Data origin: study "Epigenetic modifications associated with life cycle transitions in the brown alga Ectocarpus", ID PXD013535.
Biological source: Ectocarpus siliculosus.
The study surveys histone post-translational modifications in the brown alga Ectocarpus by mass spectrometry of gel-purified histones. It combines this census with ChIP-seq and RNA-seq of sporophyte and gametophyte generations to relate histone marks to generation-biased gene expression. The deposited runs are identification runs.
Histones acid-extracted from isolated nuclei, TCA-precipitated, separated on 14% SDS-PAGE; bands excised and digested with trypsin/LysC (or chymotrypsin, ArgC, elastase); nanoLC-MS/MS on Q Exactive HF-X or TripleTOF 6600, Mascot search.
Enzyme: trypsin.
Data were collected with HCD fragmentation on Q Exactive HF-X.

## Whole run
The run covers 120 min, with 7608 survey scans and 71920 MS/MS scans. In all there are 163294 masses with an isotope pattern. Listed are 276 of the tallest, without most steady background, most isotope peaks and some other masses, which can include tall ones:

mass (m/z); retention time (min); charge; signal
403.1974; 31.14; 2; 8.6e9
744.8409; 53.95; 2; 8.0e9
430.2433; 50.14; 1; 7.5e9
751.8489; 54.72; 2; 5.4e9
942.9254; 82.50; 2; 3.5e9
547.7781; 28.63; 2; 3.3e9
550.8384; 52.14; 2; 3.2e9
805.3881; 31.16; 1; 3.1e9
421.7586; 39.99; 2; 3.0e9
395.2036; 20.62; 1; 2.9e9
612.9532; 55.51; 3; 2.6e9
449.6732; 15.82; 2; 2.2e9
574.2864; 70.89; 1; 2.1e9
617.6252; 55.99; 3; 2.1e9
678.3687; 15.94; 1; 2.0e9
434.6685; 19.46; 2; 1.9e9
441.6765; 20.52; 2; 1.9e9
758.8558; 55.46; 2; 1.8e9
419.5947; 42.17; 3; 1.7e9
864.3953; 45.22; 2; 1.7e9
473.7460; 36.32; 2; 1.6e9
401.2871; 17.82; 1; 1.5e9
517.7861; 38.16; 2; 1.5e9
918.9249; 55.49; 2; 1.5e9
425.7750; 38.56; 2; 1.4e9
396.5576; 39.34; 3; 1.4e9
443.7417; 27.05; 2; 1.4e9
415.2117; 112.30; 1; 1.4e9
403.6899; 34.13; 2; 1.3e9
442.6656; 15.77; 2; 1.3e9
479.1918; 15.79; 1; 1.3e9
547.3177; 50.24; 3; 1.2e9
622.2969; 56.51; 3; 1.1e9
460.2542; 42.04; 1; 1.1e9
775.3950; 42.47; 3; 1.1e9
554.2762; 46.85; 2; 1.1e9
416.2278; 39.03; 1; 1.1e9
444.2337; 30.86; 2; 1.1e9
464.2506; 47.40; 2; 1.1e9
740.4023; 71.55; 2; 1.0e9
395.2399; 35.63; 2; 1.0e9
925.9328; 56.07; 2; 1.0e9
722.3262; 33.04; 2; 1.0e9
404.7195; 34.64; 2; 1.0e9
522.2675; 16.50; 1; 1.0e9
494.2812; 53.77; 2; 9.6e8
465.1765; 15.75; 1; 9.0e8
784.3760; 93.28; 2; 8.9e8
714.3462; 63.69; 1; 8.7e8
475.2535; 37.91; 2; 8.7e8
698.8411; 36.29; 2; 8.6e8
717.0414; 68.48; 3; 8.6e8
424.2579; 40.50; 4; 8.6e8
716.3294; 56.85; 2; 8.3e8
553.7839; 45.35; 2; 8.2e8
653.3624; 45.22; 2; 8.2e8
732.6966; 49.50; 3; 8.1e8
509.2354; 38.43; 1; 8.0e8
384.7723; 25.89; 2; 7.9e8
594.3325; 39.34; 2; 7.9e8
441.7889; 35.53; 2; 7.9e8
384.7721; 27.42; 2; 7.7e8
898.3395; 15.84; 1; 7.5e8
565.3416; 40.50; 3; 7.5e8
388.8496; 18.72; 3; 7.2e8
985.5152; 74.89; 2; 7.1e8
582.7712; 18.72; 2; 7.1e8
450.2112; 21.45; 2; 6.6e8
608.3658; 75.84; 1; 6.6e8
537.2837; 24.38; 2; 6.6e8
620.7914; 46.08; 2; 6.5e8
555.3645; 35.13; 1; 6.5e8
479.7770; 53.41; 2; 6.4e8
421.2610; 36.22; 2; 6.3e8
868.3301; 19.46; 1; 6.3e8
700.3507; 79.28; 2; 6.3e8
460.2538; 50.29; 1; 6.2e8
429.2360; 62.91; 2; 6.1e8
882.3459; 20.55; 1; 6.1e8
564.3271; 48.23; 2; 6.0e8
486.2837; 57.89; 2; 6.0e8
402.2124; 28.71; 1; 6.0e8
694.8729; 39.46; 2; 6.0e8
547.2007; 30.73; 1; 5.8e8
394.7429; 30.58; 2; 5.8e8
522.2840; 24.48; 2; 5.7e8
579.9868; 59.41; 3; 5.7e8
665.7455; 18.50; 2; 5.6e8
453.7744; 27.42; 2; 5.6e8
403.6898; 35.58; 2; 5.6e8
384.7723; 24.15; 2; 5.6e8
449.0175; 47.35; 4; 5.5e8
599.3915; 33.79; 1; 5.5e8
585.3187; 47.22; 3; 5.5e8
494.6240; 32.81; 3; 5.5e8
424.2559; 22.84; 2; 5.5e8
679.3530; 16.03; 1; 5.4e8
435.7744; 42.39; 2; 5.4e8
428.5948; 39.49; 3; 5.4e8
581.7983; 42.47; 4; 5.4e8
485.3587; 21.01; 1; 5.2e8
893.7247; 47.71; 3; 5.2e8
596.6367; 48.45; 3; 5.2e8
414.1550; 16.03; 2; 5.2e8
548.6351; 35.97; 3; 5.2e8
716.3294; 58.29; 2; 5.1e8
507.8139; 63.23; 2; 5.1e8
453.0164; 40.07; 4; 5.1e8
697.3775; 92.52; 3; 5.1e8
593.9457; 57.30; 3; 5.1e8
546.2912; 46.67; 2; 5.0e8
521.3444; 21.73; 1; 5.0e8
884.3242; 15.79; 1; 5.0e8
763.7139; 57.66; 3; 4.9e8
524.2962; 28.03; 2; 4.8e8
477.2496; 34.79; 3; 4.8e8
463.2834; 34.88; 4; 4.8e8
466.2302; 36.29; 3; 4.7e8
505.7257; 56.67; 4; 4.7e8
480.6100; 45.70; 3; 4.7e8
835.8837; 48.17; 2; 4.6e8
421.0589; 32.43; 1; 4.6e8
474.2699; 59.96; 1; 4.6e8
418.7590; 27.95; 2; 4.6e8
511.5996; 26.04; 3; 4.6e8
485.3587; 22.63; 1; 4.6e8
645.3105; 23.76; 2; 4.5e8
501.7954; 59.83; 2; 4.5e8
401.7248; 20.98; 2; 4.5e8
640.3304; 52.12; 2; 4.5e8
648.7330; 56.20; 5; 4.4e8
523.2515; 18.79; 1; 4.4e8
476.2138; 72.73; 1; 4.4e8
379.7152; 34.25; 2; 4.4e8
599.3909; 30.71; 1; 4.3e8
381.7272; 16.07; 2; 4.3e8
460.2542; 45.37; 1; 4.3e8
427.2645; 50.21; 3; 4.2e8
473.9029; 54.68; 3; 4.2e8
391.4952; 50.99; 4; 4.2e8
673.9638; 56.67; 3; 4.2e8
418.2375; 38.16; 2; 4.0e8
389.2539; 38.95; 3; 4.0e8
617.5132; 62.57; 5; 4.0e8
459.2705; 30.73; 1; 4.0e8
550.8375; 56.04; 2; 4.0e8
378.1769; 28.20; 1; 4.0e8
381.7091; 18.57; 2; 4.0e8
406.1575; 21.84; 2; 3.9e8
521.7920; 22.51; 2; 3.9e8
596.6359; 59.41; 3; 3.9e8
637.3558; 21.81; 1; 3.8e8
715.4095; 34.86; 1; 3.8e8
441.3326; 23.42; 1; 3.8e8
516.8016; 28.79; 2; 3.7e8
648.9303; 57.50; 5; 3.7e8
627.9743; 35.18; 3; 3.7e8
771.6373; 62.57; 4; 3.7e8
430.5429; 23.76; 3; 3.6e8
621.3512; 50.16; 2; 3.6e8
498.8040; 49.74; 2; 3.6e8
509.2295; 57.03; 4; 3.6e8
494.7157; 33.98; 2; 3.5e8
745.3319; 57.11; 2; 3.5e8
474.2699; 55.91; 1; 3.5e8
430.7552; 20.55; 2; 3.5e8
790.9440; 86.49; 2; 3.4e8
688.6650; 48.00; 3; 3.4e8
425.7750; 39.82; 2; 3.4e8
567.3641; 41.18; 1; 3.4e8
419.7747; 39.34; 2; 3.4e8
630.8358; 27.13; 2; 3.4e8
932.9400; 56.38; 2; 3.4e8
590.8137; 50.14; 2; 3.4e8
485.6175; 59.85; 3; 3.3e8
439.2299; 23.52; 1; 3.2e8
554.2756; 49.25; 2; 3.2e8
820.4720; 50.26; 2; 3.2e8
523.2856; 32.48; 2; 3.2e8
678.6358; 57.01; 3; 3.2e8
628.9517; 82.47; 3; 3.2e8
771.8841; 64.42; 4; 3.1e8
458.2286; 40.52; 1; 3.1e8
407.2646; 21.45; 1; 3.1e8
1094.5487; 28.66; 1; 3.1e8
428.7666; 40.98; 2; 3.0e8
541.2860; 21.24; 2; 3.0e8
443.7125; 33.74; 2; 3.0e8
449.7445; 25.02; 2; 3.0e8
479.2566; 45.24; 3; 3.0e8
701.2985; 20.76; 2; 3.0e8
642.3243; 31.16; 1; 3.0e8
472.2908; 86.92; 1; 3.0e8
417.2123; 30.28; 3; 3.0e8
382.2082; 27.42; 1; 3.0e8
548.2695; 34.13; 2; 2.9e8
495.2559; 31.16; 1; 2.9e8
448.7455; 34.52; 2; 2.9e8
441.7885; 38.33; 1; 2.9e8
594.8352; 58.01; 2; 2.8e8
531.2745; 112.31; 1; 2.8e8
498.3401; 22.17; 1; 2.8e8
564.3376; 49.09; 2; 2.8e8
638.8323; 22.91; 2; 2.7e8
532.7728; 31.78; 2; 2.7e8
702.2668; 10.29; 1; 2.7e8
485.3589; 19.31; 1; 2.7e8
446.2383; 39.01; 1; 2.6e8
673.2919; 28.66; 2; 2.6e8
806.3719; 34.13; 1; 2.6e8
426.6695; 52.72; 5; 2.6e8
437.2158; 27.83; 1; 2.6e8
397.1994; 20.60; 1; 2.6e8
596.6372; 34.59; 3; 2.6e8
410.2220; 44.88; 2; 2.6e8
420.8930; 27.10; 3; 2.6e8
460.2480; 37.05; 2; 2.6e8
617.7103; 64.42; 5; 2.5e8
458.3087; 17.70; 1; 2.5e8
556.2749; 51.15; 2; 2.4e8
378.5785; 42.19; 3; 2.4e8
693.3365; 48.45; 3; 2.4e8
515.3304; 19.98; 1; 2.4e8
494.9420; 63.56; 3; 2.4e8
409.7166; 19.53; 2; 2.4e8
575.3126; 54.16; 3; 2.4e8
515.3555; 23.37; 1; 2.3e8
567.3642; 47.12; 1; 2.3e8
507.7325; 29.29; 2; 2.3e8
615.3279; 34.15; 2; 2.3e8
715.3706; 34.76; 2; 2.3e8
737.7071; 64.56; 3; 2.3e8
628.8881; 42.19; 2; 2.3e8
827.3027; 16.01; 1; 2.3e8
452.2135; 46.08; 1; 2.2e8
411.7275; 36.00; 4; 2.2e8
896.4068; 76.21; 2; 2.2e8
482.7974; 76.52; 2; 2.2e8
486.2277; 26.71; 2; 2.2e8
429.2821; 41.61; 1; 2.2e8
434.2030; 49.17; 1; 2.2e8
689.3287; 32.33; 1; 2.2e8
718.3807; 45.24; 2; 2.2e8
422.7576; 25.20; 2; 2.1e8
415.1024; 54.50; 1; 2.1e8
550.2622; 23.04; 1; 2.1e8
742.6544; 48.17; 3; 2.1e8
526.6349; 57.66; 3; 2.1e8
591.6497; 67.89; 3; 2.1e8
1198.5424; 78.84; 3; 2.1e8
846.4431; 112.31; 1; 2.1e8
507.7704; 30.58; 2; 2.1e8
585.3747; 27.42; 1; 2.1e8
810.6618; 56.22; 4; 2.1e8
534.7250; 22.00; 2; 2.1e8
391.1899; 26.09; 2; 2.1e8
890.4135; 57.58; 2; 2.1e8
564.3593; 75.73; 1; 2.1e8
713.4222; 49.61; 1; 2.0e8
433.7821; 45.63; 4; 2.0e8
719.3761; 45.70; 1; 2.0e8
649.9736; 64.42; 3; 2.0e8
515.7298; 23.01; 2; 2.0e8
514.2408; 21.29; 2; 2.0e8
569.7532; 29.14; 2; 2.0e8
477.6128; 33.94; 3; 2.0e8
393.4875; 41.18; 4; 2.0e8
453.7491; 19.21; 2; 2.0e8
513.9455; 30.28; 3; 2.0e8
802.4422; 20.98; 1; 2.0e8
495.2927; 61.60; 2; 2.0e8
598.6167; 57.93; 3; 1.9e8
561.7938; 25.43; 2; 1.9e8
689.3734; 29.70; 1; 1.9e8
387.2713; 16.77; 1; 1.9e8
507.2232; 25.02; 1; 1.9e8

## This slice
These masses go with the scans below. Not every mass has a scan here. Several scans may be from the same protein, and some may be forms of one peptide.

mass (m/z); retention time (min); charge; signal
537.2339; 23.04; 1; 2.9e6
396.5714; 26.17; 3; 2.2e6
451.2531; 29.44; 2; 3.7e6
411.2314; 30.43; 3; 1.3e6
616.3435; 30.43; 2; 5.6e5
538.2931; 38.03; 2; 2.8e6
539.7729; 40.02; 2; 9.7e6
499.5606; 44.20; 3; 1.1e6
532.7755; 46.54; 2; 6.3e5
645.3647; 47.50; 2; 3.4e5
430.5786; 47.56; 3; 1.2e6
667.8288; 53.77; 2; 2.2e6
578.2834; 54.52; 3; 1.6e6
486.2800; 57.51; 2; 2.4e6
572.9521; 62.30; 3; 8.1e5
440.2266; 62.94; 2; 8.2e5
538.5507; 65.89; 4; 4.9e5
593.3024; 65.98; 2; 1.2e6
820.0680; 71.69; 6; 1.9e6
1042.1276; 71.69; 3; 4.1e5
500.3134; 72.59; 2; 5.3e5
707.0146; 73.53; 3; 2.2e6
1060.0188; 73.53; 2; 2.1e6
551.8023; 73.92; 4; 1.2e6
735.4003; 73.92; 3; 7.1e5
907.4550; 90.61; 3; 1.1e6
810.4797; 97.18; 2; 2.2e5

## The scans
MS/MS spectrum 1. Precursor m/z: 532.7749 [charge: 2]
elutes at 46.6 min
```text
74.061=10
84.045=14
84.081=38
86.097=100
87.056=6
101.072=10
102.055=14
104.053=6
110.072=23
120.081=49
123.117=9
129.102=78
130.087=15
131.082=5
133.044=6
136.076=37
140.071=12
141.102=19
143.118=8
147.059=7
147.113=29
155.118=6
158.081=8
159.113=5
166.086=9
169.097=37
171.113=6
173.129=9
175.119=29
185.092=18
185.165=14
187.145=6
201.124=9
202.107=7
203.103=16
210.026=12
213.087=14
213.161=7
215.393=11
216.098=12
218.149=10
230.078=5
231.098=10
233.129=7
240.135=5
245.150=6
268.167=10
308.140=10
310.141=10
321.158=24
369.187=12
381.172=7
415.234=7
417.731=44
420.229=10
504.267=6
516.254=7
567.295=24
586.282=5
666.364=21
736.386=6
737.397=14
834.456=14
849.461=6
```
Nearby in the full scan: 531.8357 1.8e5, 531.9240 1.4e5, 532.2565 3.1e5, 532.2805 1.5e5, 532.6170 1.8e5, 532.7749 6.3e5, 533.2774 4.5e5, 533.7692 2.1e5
Explained peaks: 74.061 = imm(T), 84.045 = imm(E-H2O), 84.081 = imm(K-NH3), 102.055 = a1, 120.081 = imm(F), 129.102 = y1-H2O, 130.087 = y1-NH3, 147.113 = y1, 203.103 = a2, 213.087 = b2-H2O, 231.098 = b2, 268.167 = int PAV, 310.141 = b3-H2O, 321.158 = y2, 381.172 = b4-H2O, 415.234 = int PAVF, 417.731 = y7 2+, 420.229 = y3, 567.295 = y4, 666.364 = y5, 737.397 = y6, 834.456 = y7
Plausible peptides:
1) ETPAVFVC(+71.04)K	75%
Protein: UDP-glucose 6-dehydrogenase (UGD, D7FGR7), if the peptide is right

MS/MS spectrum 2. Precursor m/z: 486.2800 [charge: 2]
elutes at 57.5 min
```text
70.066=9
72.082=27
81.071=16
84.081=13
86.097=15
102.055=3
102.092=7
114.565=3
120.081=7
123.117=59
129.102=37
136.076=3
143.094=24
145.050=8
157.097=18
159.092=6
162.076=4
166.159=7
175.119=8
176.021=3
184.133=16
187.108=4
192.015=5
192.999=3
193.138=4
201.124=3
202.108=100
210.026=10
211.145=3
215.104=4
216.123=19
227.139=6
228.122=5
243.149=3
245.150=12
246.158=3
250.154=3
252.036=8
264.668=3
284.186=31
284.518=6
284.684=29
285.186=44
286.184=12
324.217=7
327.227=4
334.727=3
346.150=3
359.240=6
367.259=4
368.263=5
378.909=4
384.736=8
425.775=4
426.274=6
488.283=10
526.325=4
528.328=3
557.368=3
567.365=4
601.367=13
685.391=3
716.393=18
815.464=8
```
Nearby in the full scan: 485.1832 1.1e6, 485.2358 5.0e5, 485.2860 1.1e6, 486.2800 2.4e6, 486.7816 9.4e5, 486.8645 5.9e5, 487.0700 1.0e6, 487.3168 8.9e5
Explained peaks: 72.082 = imm(V), 86.097 = imm(L/I), 102.055 = imm(E), 129.102 = a2, 157.097 = b2, 175.119 = y1, 359.240 = y3, 488.283 = y4, 601.367 = y5, 716.393 = y6, 815.464 = y7
Plausible peptides:
1) GVVDIEALR	99%
Protein: UDP-glucose 6-dehydrogenase (UGD, D7FGR7)

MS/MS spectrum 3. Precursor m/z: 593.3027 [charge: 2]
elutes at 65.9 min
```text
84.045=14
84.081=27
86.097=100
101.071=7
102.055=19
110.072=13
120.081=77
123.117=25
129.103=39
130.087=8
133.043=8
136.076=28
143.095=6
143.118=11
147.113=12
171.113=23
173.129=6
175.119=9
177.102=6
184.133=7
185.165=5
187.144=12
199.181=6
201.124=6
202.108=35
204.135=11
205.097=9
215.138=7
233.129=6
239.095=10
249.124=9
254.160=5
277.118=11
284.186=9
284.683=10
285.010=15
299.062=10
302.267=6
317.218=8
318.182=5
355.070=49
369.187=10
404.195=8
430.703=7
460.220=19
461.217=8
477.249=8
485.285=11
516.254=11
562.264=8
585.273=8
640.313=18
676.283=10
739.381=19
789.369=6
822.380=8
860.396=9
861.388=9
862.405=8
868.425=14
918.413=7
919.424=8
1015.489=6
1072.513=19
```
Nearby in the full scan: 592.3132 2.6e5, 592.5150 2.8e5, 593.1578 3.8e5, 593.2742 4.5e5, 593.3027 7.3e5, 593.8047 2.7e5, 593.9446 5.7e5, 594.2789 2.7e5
Explained peaks: 84.045 = imm(E-H2O), 84.081 = imm(K-NH3), 86.097 = imm(L/I), 102.055 = imm(E), 120.081 = imm(F), 129.103 = y1-H2O, 130.087 = y1-NH3, 133.043 = imm(C(cam)), 136.076 = imm(Y), 143.118 = a2, 147.113 = y1, 171.113 = b2, 177.102 = int GF-CO, 204.135 = y2, 205.097 = int GF, 249.124 = int FE-CO, 277.118 = int FE, 317.218 = y3, 318.182 = b3, 460.220 = y4-NH3, 477.249 = y4, 640.313 = y5, 739.381 = y6, 868.425 = y7, 1015.489 = y8, 1072.513 = y9
Plausible peptides:
1) IGFEVYC(+57.02)IGK	99%
Protein: UDP-glucose 6-dehydrogenase (UGD, D7FGR7)

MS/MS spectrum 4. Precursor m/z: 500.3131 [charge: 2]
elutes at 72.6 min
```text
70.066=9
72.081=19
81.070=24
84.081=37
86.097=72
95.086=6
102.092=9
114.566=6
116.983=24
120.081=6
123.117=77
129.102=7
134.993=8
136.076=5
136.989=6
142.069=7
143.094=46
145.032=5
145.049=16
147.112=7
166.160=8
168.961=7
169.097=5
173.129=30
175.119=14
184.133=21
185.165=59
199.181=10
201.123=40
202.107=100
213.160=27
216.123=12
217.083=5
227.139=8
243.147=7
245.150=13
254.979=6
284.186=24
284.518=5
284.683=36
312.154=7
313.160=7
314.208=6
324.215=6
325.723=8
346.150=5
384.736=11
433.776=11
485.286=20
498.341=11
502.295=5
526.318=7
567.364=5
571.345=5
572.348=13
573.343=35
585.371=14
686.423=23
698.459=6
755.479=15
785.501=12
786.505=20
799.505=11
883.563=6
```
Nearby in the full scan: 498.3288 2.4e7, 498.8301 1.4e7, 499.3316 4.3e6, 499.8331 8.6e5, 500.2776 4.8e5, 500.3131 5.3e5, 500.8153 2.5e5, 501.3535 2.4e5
Explained peaks: 72.081 = imm(V), 86.097 = imm(L/I), 173.129 = a2, 175.119 = y1, 201.123 = b2, 314.208 = b3, 502.295 = y4, 686.423 = y6, 799.505 = y7
Plausible peptides:
1) SLLLADVIR	99%
Protein: SnoaL-like domain-containing protein (Esi_0130_0038, D7FJ99)

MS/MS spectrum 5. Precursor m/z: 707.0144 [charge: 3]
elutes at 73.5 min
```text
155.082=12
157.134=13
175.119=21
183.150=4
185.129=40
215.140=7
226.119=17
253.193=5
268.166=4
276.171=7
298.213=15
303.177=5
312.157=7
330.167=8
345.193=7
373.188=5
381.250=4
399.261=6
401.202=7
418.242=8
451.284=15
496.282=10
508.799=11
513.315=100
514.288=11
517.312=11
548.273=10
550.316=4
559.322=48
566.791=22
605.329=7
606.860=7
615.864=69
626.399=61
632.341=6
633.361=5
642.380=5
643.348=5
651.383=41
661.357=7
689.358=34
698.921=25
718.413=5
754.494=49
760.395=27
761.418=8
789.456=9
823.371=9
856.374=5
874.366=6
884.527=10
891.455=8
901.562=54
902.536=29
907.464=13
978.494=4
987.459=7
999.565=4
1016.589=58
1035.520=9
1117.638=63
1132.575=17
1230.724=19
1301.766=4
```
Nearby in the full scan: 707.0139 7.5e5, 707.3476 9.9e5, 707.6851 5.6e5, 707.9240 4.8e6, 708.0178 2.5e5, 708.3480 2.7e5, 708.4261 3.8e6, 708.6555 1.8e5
Explained peaks: 175.119 = y1, 418.242 = y4, 517.312 = y5, 566.791 = y12 2+, 632.341 = y6, 689.358 = y7, 760.395 = y8, 856.374 = b8-H2O, 907.464 = y9, 978.494 = y10, 987.459 = b9, 1035.520 = y11, 1132.575 = y12
Plausible peptides:
1) ASETDQELLPGAFAGDVATAR	99%
Protein: EsV-1-166 (Esi_0114_0036, D8LD67)
Apparently also in the isolation window: LALTDFKLPIQR, charge 2, m/z 707.92; its peaks: 185.129 = b2, 298.213 = b3, 303.177 = y2, 399.261 = b4, 513.315 = y4, 514.288 = b5, 626.399 = y5, 661.357 = b6, 754.494 = y6, 789.456 = b7, 901.562 = y7, 902.536 = b8, 1016.589 = y8, 1117.638 = y9, 1230.724 = y10, 1301.766 = y11

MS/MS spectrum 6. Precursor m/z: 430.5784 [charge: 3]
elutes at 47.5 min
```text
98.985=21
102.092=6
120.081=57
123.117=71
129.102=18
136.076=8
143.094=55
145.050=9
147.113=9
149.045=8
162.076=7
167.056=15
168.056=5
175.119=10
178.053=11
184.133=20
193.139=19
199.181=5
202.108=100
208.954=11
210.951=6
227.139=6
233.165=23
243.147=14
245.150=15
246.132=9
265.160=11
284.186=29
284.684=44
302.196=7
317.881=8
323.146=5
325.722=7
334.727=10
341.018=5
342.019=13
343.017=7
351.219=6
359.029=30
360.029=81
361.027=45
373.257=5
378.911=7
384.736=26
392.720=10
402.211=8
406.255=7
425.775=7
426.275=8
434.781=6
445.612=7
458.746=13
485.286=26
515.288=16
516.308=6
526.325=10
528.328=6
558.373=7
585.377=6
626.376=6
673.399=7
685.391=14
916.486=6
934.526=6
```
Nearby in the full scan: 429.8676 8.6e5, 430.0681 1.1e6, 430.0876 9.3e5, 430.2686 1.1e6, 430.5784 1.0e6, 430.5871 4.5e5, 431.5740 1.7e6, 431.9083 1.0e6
Explained peaks: 120.081 = imm(F), 175.119 = y1, 233.165 = a2, 243.147 = b2-H2O, 373.257 = y3, 392.720 = y7-NH3 2+, 458.746 = y8 2+, 515.288 = y9 2+, 558.373 = y5, 673.399 = y6, 916.486 = y8
Plausible peptides:
1) FLLDQDGKVVR	99%
Protein: Glutathione peroxidase (GPX, D7G2W3)

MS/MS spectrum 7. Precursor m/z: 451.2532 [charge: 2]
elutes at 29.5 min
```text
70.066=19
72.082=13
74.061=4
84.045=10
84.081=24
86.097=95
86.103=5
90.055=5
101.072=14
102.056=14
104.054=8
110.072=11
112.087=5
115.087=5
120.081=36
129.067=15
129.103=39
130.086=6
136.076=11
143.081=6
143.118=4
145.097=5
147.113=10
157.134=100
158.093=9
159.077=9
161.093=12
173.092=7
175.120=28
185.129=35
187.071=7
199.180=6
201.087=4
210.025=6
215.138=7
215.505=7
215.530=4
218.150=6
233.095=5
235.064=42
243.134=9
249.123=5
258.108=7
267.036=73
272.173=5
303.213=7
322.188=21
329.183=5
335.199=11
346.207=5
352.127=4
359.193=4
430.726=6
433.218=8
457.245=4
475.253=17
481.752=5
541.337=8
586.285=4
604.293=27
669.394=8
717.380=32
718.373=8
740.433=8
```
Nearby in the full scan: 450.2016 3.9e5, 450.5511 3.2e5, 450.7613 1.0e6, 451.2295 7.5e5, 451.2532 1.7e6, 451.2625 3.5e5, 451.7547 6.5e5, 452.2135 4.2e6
Explained peaks: 84.045 = imm(E-H2O), 84.081 = imm(K-NH3), 86.097 = imm(L/I), 101.072 = imm(Q), 102.056 = imm(E), 129.103 = y1-H2O, 130.086 = y1-NH3, 147.113 = y1, 157.134 = a2, 185.129 = b2, 218.150 = y2, 329.183 = y3-NH3, 346.207 = y3, 359.193 = y6 2+, 457.245 = y4-H2O, 475.253 = y4, 586.285 = y5-H2O, 604.293 = y5, 717.380 = y6
Plausible peptides:
1) ALLEEQAK	99%
Protein: UDP-glucose 6-dehydrogenase (UGD, D7FGR7)

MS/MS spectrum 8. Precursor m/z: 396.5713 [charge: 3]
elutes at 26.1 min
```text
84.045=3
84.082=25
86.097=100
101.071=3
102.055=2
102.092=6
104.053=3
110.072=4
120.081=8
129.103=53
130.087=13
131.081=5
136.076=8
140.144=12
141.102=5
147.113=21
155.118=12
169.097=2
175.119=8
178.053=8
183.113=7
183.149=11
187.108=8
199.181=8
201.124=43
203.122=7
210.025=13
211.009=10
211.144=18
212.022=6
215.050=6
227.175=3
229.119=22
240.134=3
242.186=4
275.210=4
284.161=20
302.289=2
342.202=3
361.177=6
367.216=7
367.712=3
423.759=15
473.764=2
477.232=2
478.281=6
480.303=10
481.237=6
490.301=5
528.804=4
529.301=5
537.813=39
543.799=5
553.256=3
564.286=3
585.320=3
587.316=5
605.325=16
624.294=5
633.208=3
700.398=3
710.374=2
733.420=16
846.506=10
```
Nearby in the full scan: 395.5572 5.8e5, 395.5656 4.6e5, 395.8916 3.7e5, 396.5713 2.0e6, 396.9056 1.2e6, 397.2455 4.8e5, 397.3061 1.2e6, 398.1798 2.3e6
Explained peaks: 84.045 = imm(E-H2O), 84.082 = imm(K-NH3), 86.097 = imm(L/I), 102.055 = imm(E), 129.103 = y1-H2O, 130.087 = y1-NH3, 147.113 = y1, 199.181 = a2, 227.175 = b2, 242.186 = y2-H2O, 342.202 = b3, 423.759 = y7 2+, 528.804 = y9-H2O 2+, 529.301 = y9-NH3 2+, 537.813 = y9 2+, 846.506 = y7
Plausible peptides:
1) LLDTSRELLK	30%
2) VEILFSPGVVK	10%

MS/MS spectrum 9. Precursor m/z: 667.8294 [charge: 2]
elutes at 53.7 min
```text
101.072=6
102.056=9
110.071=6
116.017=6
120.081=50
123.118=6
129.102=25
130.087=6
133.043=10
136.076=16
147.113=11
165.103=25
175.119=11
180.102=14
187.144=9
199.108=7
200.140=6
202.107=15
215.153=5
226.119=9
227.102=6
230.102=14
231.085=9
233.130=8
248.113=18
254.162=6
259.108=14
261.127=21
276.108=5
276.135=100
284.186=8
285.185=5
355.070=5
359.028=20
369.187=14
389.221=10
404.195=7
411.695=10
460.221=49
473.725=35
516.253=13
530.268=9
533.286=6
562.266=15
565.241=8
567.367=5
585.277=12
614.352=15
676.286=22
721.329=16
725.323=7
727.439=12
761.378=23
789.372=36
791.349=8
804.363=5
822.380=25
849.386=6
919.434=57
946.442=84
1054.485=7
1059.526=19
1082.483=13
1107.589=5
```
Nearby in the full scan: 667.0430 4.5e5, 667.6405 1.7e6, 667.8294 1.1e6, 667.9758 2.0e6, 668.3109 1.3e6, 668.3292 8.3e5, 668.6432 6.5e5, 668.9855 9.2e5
Explained peaks: 101.072 = imm(Q), 102.056 = imm(E), 120.081 = imm(F), 133.043 = imm(C(cam)), 175.119 = y1, 259.108 = b2-NH3, 276.135 = b2, 389.221 = b3, 473.725 = y8 2+, 530.268 = y9 2+, 565.241 = y4, 721.329 = y6, 849.386 = y7, 946.442 = y8, 1059.526 = y9
Plausible peptides:
1) FQLPQGVTC(+57.02)ER	99%
Protein: EsV-1-166 (Esi_0114_0036, D8LD67)

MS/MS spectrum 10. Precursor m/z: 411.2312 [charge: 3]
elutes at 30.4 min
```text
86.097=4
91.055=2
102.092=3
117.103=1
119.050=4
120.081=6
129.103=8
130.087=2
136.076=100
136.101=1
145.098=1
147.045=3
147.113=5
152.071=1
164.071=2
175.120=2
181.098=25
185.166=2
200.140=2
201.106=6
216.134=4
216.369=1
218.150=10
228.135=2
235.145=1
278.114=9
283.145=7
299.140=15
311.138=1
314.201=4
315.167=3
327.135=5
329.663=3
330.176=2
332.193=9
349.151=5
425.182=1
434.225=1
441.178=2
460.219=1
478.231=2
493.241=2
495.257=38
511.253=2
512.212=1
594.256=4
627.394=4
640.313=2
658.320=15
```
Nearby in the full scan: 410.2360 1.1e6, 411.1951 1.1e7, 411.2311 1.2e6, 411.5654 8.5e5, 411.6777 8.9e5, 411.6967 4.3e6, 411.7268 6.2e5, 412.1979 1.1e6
Explained peaks: 136.076 = imm(Y), 175.120 = y1, 200.140 = a2, 228.135 = b2, 314.201 = y5 2+, 627.394 = y5
Plausible peptides:
1) VQVYDPQVKR	90%
Protein: UDP-glucose 6-dehydrogenase (UGD, D7FGR7)

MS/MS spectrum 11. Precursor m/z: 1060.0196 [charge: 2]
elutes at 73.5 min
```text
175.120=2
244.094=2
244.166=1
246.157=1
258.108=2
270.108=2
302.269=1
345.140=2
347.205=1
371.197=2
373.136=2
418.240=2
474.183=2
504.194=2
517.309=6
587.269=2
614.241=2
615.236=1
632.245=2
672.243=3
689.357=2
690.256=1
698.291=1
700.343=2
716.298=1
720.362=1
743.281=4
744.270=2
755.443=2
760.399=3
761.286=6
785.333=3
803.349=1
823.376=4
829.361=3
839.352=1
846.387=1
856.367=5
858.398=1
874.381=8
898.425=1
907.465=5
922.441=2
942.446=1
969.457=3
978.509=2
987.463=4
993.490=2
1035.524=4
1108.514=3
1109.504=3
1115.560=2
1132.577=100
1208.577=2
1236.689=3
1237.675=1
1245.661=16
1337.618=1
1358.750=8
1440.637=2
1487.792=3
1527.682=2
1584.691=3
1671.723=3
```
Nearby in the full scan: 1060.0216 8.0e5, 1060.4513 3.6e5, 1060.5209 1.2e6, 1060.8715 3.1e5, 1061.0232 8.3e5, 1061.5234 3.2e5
The same neutral mass as scan 5, in a different charge state and at about the same time. Recurring here: that scan's y4, y5, y7, y8, y9, y10, y11 and y12.
Explained peaks: 175.120 = y1, 244.094 = int DQ, 246.157 = y2, 258.108 = int QE, 270.108 = b3-H2O, 345.140 = int TDQ, 347.205 = y3, 373.136 = int DQE, 418.240 = y4, 474.183 = int ETDQ, 504.194 = b5, 517.309 = y5, 614.241 = b6-H2O, 615.236 = b6-NH3, 632.245 = b6, 689.357 = y7, 743.281 = b7-H2O, 744.270 = b7-NH3, 760.399 = y8, 761.286 = b7, 846.387 = a8, 856.367 = b8-H2O, 874.381 = b8, 907.465 = y9, 969.457 = b9-H2O, 978.509 = y10, 987.463 = b9, 1035.524 = y11, 1115.560 = y12-NH3, 1132.577 = y12, 1245.661 = y13, 1358.750 = y14, 1487.792 = y15
Plausible peptides:
1) ASETDQELLPGAFAGDVATAR	99%
Protein: EsV-1-166 (Esi_0114_0036, D8LD67)

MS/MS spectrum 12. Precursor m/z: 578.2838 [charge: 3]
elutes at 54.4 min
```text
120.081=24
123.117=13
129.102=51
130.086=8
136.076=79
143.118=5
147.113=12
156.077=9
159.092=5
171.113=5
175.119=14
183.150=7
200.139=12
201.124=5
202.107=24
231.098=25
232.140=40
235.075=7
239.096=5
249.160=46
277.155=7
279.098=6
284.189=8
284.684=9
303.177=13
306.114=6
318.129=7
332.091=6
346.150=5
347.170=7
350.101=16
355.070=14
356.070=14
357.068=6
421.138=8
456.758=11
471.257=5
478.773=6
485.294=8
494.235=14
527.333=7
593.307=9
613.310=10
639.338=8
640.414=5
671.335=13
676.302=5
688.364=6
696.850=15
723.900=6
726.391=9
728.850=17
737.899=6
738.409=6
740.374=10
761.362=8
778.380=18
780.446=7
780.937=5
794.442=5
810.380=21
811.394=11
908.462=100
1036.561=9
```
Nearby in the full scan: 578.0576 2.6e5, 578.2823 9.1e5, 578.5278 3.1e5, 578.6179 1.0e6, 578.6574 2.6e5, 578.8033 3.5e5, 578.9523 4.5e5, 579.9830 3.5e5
Explained peaks: 120.081 = imm(F), 136.076 = imm(Y), 175.119 = y1, 200.139 = int AK, 232.140 = y2, 235.075 = int SM(+15.99), 249.160 = a2, 277.155 = b2, 279.098 = int YD, 306.114 = int SM(+15.99)A, 332.091 = int DSM(+15.99)-H2O, 347.170 = y3, 350.101 = int DSM(+15.99), 421.138 = int DSM(+15.99)A, 494.235 = y4, 593.307 = y5, 639.338 = y12-CH4SO 2+, 671.335 = y12 2+, 696.850 = y13-CH4SO 2+, 728.850 = y13 2+, 740.374 = y6, 778.380 = y14-CH4SO 2+, 810.380 = y14 2+, 908.462 = y8, 1036.561 = y9
Plausible peptides:
1) IYDSM(+15.99)AKPAFVFDGR	99%
Protein: UDP-glucose 6-dehydrogenase (UGD, D7FGR7)

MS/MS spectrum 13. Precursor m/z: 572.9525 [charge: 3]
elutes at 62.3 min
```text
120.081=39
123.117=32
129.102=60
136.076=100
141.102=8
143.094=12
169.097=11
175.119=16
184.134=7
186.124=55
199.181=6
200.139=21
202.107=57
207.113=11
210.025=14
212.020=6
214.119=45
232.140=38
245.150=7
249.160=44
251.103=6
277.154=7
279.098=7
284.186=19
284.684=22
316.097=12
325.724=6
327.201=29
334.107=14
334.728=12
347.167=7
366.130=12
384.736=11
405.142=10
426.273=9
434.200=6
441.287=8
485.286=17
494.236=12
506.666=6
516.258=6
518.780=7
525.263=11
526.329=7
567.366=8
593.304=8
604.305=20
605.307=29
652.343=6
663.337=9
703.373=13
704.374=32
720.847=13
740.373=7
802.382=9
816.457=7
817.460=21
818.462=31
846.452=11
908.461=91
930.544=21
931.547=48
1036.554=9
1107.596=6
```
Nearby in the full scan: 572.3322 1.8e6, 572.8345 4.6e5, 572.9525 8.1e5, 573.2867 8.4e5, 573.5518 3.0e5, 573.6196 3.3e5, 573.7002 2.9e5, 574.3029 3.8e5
Compared with scan 12, the neutral mass is about 15.99 Da lighter. The peaks in common include scan 12's y1, y2, y3, y4, y5, y6, y8 and y9. Moved by the same mass, divided by the ion's charge: scan 12's y12 2+ to 663.337, y13 2+ to 720.847, y14 2+ to 802.382.
Explained peaks: 120.081 = imm(F), 136.076 = imm(Y), 175.119 = y1, 232.140 = y2, 249.160 = a2, 277.154 = b2, 316.097 = int DSM-H2O, 334.107 = int DSM, 347.167 = y3, 366.130 = int YDS, 405.142 = int DSMA, 494.236 = y4, 518.780 = y9 2+, 593.304 = y5, 663.337 = y12 2+, 720.847 = y13 2+, 740.373 = y6, 802.382 = y14 2+, 908.461 = y8, 1036.554 = y9, 1107.596 = y10
Plausible peptides:
1) IYDSMAKPAFVFDGR	99%
Protein: UDP-glucose 6-dehydrogenase (UGD, D7FGR7)
Apparently also in the isolation window: NVLLVGLSGDR, charge 2, m/z 571.83; its peaks: 214.119 = b2, 327.201 = b3, 434.200 = y4, 604.305 = y6, 703.373 = y7, 816.457 = y8

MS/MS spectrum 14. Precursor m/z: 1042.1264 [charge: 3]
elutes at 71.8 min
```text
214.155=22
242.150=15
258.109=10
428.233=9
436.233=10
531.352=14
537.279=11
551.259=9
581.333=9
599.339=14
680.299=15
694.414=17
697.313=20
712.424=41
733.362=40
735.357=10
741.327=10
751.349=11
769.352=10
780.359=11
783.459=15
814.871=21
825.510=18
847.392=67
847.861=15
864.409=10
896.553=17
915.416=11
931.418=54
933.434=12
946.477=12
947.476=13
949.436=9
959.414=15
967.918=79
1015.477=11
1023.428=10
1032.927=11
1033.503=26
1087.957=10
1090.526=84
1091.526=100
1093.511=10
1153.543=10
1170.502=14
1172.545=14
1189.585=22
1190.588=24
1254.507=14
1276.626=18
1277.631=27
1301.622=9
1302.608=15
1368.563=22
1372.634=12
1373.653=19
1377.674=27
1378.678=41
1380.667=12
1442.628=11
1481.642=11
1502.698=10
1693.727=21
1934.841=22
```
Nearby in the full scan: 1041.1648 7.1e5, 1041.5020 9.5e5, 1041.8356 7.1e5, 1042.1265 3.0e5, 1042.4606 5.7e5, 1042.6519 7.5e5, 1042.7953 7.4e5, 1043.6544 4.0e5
Explained peaks: 214.155 = a2, 242.150 = b2, 428.233 = b3, 537.279 = y4, 697.313 = y5, 741.327 = y11 2+, 769.352 = b7-NH3, 931.418 = y7, 933.434 = b8, 959.414 = y16-NH3 2+, 967.918 = y16 2+, 1023.428 = y17-H2O 2+, 1087.957 = y18-NH3 2+, 1172.545 = b10-H2O, 1254.507 = y9, 1368.563 = y10, 1481.642 = y11, 1693.727 = y13, 1934.841 = y16
Plausible peptides:
1) QLWGTEAFQEPGSPDINYC(+57.02)PHC(+57.02)FQSR	90%
Protein: EsV-1-166 (Esi_0114_0036, D8LD67)

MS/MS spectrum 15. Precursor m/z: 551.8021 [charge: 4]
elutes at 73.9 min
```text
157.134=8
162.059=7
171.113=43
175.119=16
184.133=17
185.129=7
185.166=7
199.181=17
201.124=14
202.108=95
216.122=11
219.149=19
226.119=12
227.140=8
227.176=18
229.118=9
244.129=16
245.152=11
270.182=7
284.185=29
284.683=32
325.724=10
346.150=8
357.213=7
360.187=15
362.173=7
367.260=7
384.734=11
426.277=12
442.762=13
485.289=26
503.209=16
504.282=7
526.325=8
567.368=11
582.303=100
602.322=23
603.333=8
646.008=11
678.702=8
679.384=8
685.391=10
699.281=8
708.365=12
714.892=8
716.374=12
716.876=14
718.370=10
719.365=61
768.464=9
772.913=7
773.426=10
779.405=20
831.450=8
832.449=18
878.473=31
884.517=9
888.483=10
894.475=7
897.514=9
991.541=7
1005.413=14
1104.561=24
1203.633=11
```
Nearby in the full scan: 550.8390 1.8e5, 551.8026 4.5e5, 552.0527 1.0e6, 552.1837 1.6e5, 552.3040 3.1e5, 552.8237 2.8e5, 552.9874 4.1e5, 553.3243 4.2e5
Explained peaks: 171.113 = b2, 175.119 = y1, 270.182 = b3, 357.213 = int DKI, 360.187 = y5 2+, 362.173 = int VFD, 504.282 = int FDKI, 582.303 = y4, 602.322 = y10 2+, 678.702 = y17 3+, 716.374 = y12 2+, 716.876 = y12 2+ M+1, 719.365 = y5, 772.913 = y13 2+, 832.449 = y6, 888.483 = b8, 894.475 = y15 2+, 1104.561 = y9, 1203.633 = y10
Plausible peptides:
1) AVVFDKIDIVGNTIHPFYR	99%
Protein: Glutathione peroxidase (GPX, D7G2W3)

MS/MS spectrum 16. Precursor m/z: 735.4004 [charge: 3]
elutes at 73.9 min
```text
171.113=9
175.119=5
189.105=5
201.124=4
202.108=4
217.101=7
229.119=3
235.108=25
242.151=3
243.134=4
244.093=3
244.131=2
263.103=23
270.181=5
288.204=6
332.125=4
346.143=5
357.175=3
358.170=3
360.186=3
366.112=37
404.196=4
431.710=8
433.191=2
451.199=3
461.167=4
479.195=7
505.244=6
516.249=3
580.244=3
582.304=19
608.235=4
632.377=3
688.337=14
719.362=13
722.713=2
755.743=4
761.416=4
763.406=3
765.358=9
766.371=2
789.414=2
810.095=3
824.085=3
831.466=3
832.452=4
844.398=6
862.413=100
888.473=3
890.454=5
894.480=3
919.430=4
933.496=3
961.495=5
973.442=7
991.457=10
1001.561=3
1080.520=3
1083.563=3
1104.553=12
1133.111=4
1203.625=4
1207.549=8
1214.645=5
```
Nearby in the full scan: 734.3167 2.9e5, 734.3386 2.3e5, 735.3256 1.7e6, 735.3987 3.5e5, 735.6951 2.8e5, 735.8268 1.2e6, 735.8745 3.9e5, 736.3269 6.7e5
Same neutral mass as scan 15, at another charge and at about the same time. Recurring here: scan 15's y1, y4, y5, y5 2+, y6, y9, y10 and y15 2+.
Explained peaks: 171.113 = b2, 175.119 = y1, 243.134 = y3 2+, 270.181 = b3, 360.186 = y5 2+, 582.304 = y4, 719.362 = y5, 832.452 = y6, 888.473 = b8, 894.480 = y15 2+, 933.496 = y7, 1001.561 = b9, 1104.553 = y9, 1203.625 = y10
Plausible peptides:
1) AVVFDKIDIVGNTIHPFYR	99%
Protein: Glutathione peroxidase (GPX, D7G2W3)

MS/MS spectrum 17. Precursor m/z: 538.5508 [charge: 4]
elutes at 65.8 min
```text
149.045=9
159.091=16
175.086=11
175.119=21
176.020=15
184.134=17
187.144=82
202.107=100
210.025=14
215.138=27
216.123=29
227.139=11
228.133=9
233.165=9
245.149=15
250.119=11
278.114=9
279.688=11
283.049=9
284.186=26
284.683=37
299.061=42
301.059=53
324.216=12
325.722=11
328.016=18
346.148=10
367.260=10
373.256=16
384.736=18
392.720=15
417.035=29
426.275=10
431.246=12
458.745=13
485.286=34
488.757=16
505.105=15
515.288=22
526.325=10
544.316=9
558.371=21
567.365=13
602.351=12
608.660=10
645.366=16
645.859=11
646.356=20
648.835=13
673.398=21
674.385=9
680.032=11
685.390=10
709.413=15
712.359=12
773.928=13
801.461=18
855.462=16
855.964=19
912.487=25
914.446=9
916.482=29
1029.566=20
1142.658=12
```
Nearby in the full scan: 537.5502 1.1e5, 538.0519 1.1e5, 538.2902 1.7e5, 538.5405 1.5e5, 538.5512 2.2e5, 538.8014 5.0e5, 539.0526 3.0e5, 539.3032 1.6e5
Compared with scan 6, this peptide measures about 861.46 Da heavier. Recurring here: that scan's y1, y3, y5, y6, y8, y8 2+ and y9 2+.
Explained peaks: 175.119 = y1, 187.144 = a2, 215.138 = b2, 279.688 = y5 2+, 373.256 = y3, 392.720 = y7-NH3 2+, 458.745 = y8 2+, 515.288 = y9 2+, 558.371 = y5, 608.660 = y15 3+, 645.366 = y11 2+, 646.356 = y16 3+, 673.398 = y6, 680.032 = y17 3+, 709.413 = y12 2+, 773.928 = y13 2+, 801.461 = y7, 855.462 = y14 2+, 855.964 = y14 2+ M+1, 912.487 = y15 2+, 916.482 = y8, 1029.566 = y9, 1142.658 = y10
Plausible peptides:
1) ITLNYEKFLLDQDGKVVR	99%
Protein: Glutathione peroxidase (GPX, D7G2W3)

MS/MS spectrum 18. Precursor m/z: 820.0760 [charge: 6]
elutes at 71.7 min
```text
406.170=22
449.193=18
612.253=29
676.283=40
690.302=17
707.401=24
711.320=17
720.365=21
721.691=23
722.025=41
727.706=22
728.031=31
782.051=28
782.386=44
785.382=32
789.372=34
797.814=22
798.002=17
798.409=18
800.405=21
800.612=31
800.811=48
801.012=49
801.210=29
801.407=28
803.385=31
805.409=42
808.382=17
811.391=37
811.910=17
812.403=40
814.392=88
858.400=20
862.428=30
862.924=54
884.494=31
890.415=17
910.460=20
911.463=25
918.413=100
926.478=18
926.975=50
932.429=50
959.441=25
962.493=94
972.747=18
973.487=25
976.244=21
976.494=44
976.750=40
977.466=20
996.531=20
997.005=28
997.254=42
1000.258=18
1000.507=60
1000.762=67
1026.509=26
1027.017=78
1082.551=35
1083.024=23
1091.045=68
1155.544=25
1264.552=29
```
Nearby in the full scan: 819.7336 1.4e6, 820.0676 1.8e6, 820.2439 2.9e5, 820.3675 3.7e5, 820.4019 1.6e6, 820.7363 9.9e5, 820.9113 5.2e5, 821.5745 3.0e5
Explained peaks: -
Plausible peptides: unknown

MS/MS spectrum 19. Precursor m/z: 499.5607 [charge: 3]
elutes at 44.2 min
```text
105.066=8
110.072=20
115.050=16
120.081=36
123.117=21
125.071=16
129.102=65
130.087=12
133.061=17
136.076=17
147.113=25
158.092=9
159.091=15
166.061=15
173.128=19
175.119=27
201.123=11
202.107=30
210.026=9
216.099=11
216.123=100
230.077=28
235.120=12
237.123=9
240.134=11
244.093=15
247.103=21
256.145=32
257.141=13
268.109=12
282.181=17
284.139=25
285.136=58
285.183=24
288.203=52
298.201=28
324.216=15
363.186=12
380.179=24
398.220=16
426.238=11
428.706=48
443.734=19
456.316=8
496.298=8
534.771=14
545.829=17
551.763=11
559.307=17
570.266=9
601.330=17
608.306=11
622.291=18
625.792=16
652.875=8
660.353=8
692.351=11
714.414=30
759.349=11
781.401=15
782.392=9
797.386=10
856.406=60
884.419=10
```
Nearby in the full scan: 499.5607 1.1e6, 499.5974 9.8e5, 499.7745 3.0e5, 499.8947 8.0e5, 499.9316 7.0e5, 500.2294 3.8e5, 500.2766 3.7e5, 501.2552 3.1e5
Explained peaks: 110.072 = imm(H), 115.050 = b2, 120.081 = imm(F), 158.092 = y1-NH3, 159.091 = imm(W), 175.119 = y1, 230.077 = b3, 380.179 = y6 2+, 428.706 = y7 2+, 570.266 = y9 2+, 622.291 = y5, 625.792 = y10-NH3 2+, 759.349 = y6, 856.406 = y7
Plausible peptides:
1) GGDQPWPHFNGER	99%
Protein: EsV-1-166 (Esi_0114_0036, D8LD67)

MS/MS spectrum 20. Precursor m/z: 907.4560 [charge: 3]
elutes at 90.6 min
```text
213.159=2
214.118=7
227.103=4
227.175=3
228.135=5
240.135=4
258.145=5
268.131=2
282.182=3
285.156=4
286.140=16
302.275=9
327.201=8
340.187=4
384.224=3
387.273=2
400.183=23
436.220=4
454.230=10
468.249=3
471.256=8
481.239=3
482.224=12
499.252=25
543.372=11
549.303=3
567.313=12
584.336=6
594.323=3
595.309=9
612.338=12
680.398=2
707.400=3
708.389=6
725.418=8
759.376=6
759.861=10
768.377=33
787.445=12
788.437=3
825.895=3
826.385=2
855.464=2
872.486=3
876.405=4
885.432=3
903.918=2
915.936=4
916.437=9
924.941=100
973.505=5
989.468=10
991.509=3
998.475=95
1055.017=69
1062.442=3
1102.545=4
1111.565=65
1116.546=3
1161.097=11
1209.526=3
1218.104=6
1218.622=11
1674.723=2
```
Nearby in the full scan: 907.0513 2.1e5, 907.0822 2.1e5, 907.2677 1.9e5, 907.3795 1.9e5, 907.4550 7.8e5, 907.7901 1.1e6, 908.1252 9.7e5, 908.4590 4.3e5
Explained peaks: 213.159 = int VL, 214.118 = int NV, 227.175 = int LL, 228.135 = int LN, 258.145 = a3, 268.131 = b3-H2O, 285.156 = int GLN, 286.140 = b3, 327.201 = int LNV, 384.224 = int GLNV, 387.273 = y3, 400.183 = b4, 471.256 = a5, 481.239 = b5-H2O, 482.224 = b5-NH3, 499.252 = b5, 543.372 = y4, 594.323 = b6-H2O, 595.309 = b6-NH3, 612.338 = b6, 707.400 = b7-H2O, 708.389 = b7-NH3, 725.418 = b7, 759.376 = y13-H2O 2+, 759.861 = y13-NH3 2+, 768.377 = y13 2+, 787.445 = y6, 825.895 = y14 2+, 855.464 = b8-NH3, 872.486 = b8, 876.405 = y15 2+, 885.432 = y7-NH3, 915.936 = y16-H2O 2+, 916.437 = y16-NH3 2+, 924.941 = y16 2+, 973.505 = y8, 989.468 = y17-H2O 2+, 998.475 = y17 2+, 1055.017 = y18 2+, 1102.545 = y9, 1111.565 = y19 2+, 1161.097 = y20 2+, 1218.104 = y21 2+
Plausible peptides:
1) DGLNVLLFPTDQGTFEADEDRVIR	99%
Protein: Glutathione peroxidase (GPX, D7G2W3)

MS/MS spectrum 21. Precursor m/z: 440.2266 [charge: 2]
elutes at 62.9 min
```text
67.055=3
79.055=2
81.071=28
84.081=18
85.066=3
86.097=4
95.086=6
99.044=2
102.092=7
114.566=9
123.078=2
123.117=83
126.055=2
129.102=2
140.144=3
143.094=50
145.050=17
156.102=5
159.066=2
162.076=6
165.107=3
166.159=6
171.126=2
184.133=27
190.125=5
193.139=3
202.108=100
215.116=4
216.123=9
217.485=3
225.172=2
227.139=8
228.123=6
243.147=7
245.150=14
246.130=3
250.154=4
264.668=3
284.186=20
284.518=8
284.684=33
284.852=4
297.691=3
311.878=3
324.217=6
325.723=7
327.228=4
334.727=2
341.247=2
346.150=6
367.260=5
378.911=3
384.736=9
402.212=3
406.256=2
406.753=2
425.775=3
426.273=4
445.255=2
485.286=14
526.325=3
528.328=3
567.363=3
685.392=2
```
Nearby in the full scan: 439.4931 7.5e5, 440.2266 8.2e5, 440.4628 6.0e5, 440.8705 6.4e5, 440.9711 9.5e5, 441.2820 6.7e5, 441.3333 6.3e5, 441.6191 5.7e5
Explained peaks: -
Plausible peptides: none found

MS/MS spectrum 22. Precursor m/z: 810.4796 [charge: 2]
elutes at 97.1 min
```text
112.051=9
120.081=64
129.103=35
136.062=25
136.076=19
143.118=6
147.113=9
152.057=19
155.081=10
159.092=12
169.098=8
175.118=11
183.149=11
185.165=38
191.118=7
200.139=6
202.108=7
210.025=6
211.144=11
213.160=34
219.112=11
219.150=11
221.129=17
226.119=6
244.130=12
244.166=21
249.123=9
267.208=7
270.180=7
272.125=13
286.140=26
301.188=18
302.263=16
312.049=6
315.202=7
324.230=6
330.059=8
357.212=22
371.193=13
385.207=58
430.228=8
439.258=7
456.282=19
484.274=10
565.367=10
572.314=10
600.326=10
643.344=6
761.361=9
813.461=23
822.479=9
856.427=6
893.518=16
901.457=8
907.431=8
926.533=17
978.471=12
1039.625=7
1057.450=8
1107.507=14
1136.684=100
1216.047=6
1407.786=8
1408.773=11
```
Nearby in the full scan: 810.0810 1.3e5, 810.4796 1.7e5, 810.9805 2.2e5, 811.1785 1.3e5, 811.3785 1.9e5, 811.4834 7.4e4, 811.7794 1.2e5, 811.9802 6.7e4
Explained peaks: 129.103 = y1-H2O, 147.113 = y1, 159.092 = imm(W), 185.165 = a2, 213.160 = b2, 244.166 = y2, 270.180 = b3, 272.125 = int GDV, 286.140 = int LGD, 315.202 = y3, 357.212 = a4, 385.207 = b4, 456.282 = a5, 484.274 = b5, 565.367 = int PILGLA, 572.314 = y5, 643.344 = y6, 813.461 = y8, 926.533 = y9, 1039.625 = y10, 1136.684 = y11, 1407.786 = y14
Plausible peptides:
1) VLGDVPILGLAWAAPK	99%
Protein: Lipase (Esi_0167_0014, D8LGE2)

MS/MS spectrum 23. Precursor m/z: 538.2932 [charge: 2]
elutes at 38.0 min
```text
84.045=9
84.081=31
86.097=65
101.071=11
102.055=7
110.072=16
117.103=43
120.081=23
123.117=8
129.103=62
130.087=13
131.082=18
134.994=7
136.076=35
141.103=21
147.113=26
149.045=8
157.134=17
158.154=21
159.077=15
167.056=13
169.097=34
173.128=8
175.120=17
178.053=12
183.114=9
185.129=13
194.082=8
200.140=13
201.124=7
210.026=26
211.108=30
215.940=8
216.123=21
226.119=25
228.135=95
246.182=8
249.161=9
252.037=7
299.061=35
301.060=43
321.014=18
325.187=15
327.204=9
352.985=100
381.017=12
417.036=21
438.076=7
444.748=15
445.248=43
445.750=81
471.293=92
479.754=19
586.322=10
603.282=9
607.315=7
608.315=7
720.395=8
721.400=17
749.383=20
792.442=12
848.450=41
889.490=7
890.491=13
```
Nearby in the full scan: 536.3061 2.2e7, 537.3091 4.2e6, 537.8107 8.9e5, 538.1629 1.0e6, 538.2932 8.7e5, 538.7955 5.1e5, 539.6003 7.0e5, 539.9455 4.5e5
Explained peaks: 84.045 = imm(Q-NH3), 84.081 = imm(K-NH3), 101.071 = imm(Q), 129.103 = y1-H2O, 130.087 = y1-NH3, 136.076 = imm(Y), 147.113 = y1, 200.140 = a2, 211.108 = b2-NH3, 228.135 = b2, 246.182 = y2, 325.187 = int PQV, 327.204 = b3, 471.293 = y4, 479.754 = y8-H2O 2+, 586.322 = y5, 749.383 = y6, 848.450 = y7
Plausible peptides:
1) VQVYDPQVK	99%
Protein: UDP-glucose 6-dehydrogenase (UGD, D7FGR7)

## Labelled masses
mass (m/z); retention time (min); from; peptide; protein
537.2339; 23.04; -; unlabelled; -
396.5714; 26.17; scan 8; LLDTSRELLK (only a guess); -
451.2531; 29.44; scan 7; ALLEEQAK; UGD
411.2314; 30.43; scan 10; VQVYDPQVKR; UGD
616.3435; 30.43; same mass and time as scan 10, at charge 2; VQVYDPQVKR; UGD
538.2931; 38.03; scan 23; VQVYDPQVK; UGD
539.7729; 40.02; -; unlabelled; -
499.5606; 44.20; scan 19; GGDQPWPHFNGER; EsV-1-166 (D8LD67)
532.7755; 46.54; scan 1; ETPAVFVC(+71.04)K (uncertain); UGD, if the peptide is right
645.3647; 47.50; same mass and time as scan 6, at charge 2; FLLDQDGKVVR; GPX
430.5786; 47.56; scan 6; FLLDQDGKVVR; GPX
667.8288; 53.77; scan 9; FQLPQGVTC(+57.02)ER; EsV-1-166 (D8LD67)
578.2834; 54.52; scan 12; IYDSM(+15.99)AKPAFVFDGR; UGD
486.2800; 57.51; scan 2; GVVDIEALR; UGD
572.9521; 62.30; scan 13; IYDSMAKPAFVFDGR; UGD
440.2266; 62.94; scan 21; unlabelled; -
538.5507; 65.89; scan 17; ITLNYEKFLLDQDGKVVR; GPX
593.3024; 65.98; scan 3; IGFEVYC(+57.02)IGK; UGD
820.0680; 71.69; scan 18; unlabelled; -
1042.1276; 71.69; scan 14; QLWGTEAFQEPGSPDINYC(+57.02)PHC(+57.02)FQSR; EsV-1-166 (D8LD67)
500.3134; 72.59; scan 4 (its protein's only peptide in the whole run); SLLLADVIR; SnoaL-like domain-containing protein (D7FJ99) (rests on one peptide)
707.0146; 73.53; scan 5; ASETDQELLPGAFAGDVATAR; EsV-1-166 (D8LD67)
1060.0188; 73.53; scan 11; ASETDQELLPGAFAGDVATAR; EsV-1-166 (D8LD67)
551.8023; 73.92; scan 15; AVVFDKIDIVGNTIHPFYR; GPX
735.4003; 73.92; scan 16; AVVFDKIDIVGNTIHPFYR; GPX
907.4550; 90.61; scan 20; DGLNVLLFPTDQGTFEADEDRVIR; GPX
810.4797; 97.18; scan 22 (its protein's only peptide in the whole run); VLGDVPILGLAWAAPK; Lipase (D8LGE2) (rests on one peptide)

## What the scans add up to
- Scans 2, 3, 7, 10, 12, 13 and 23: 6 peptides of UDP-glucose 6-dehydrogenase (UGD, D7FGR7). These scans cover residues 346-363, 421-444 and 446-455 of its 466 residues. Scan 1 may belong here too.
- Scans 5, 9, 11, 14 and 19: 4 peptides of EsV-1-166 (Esi_0114_0036, D8LD67). These scans cover residues 36-61, 70-82 and 204-235 of its 510 residues.
- Scans 6, 15, 16, 17 and 20: 4 peptides of Glutathione peroxidase (GPX, D7G2W3). These scans cover residues 144-167, 182-200 and 215-232 of its 290 residues.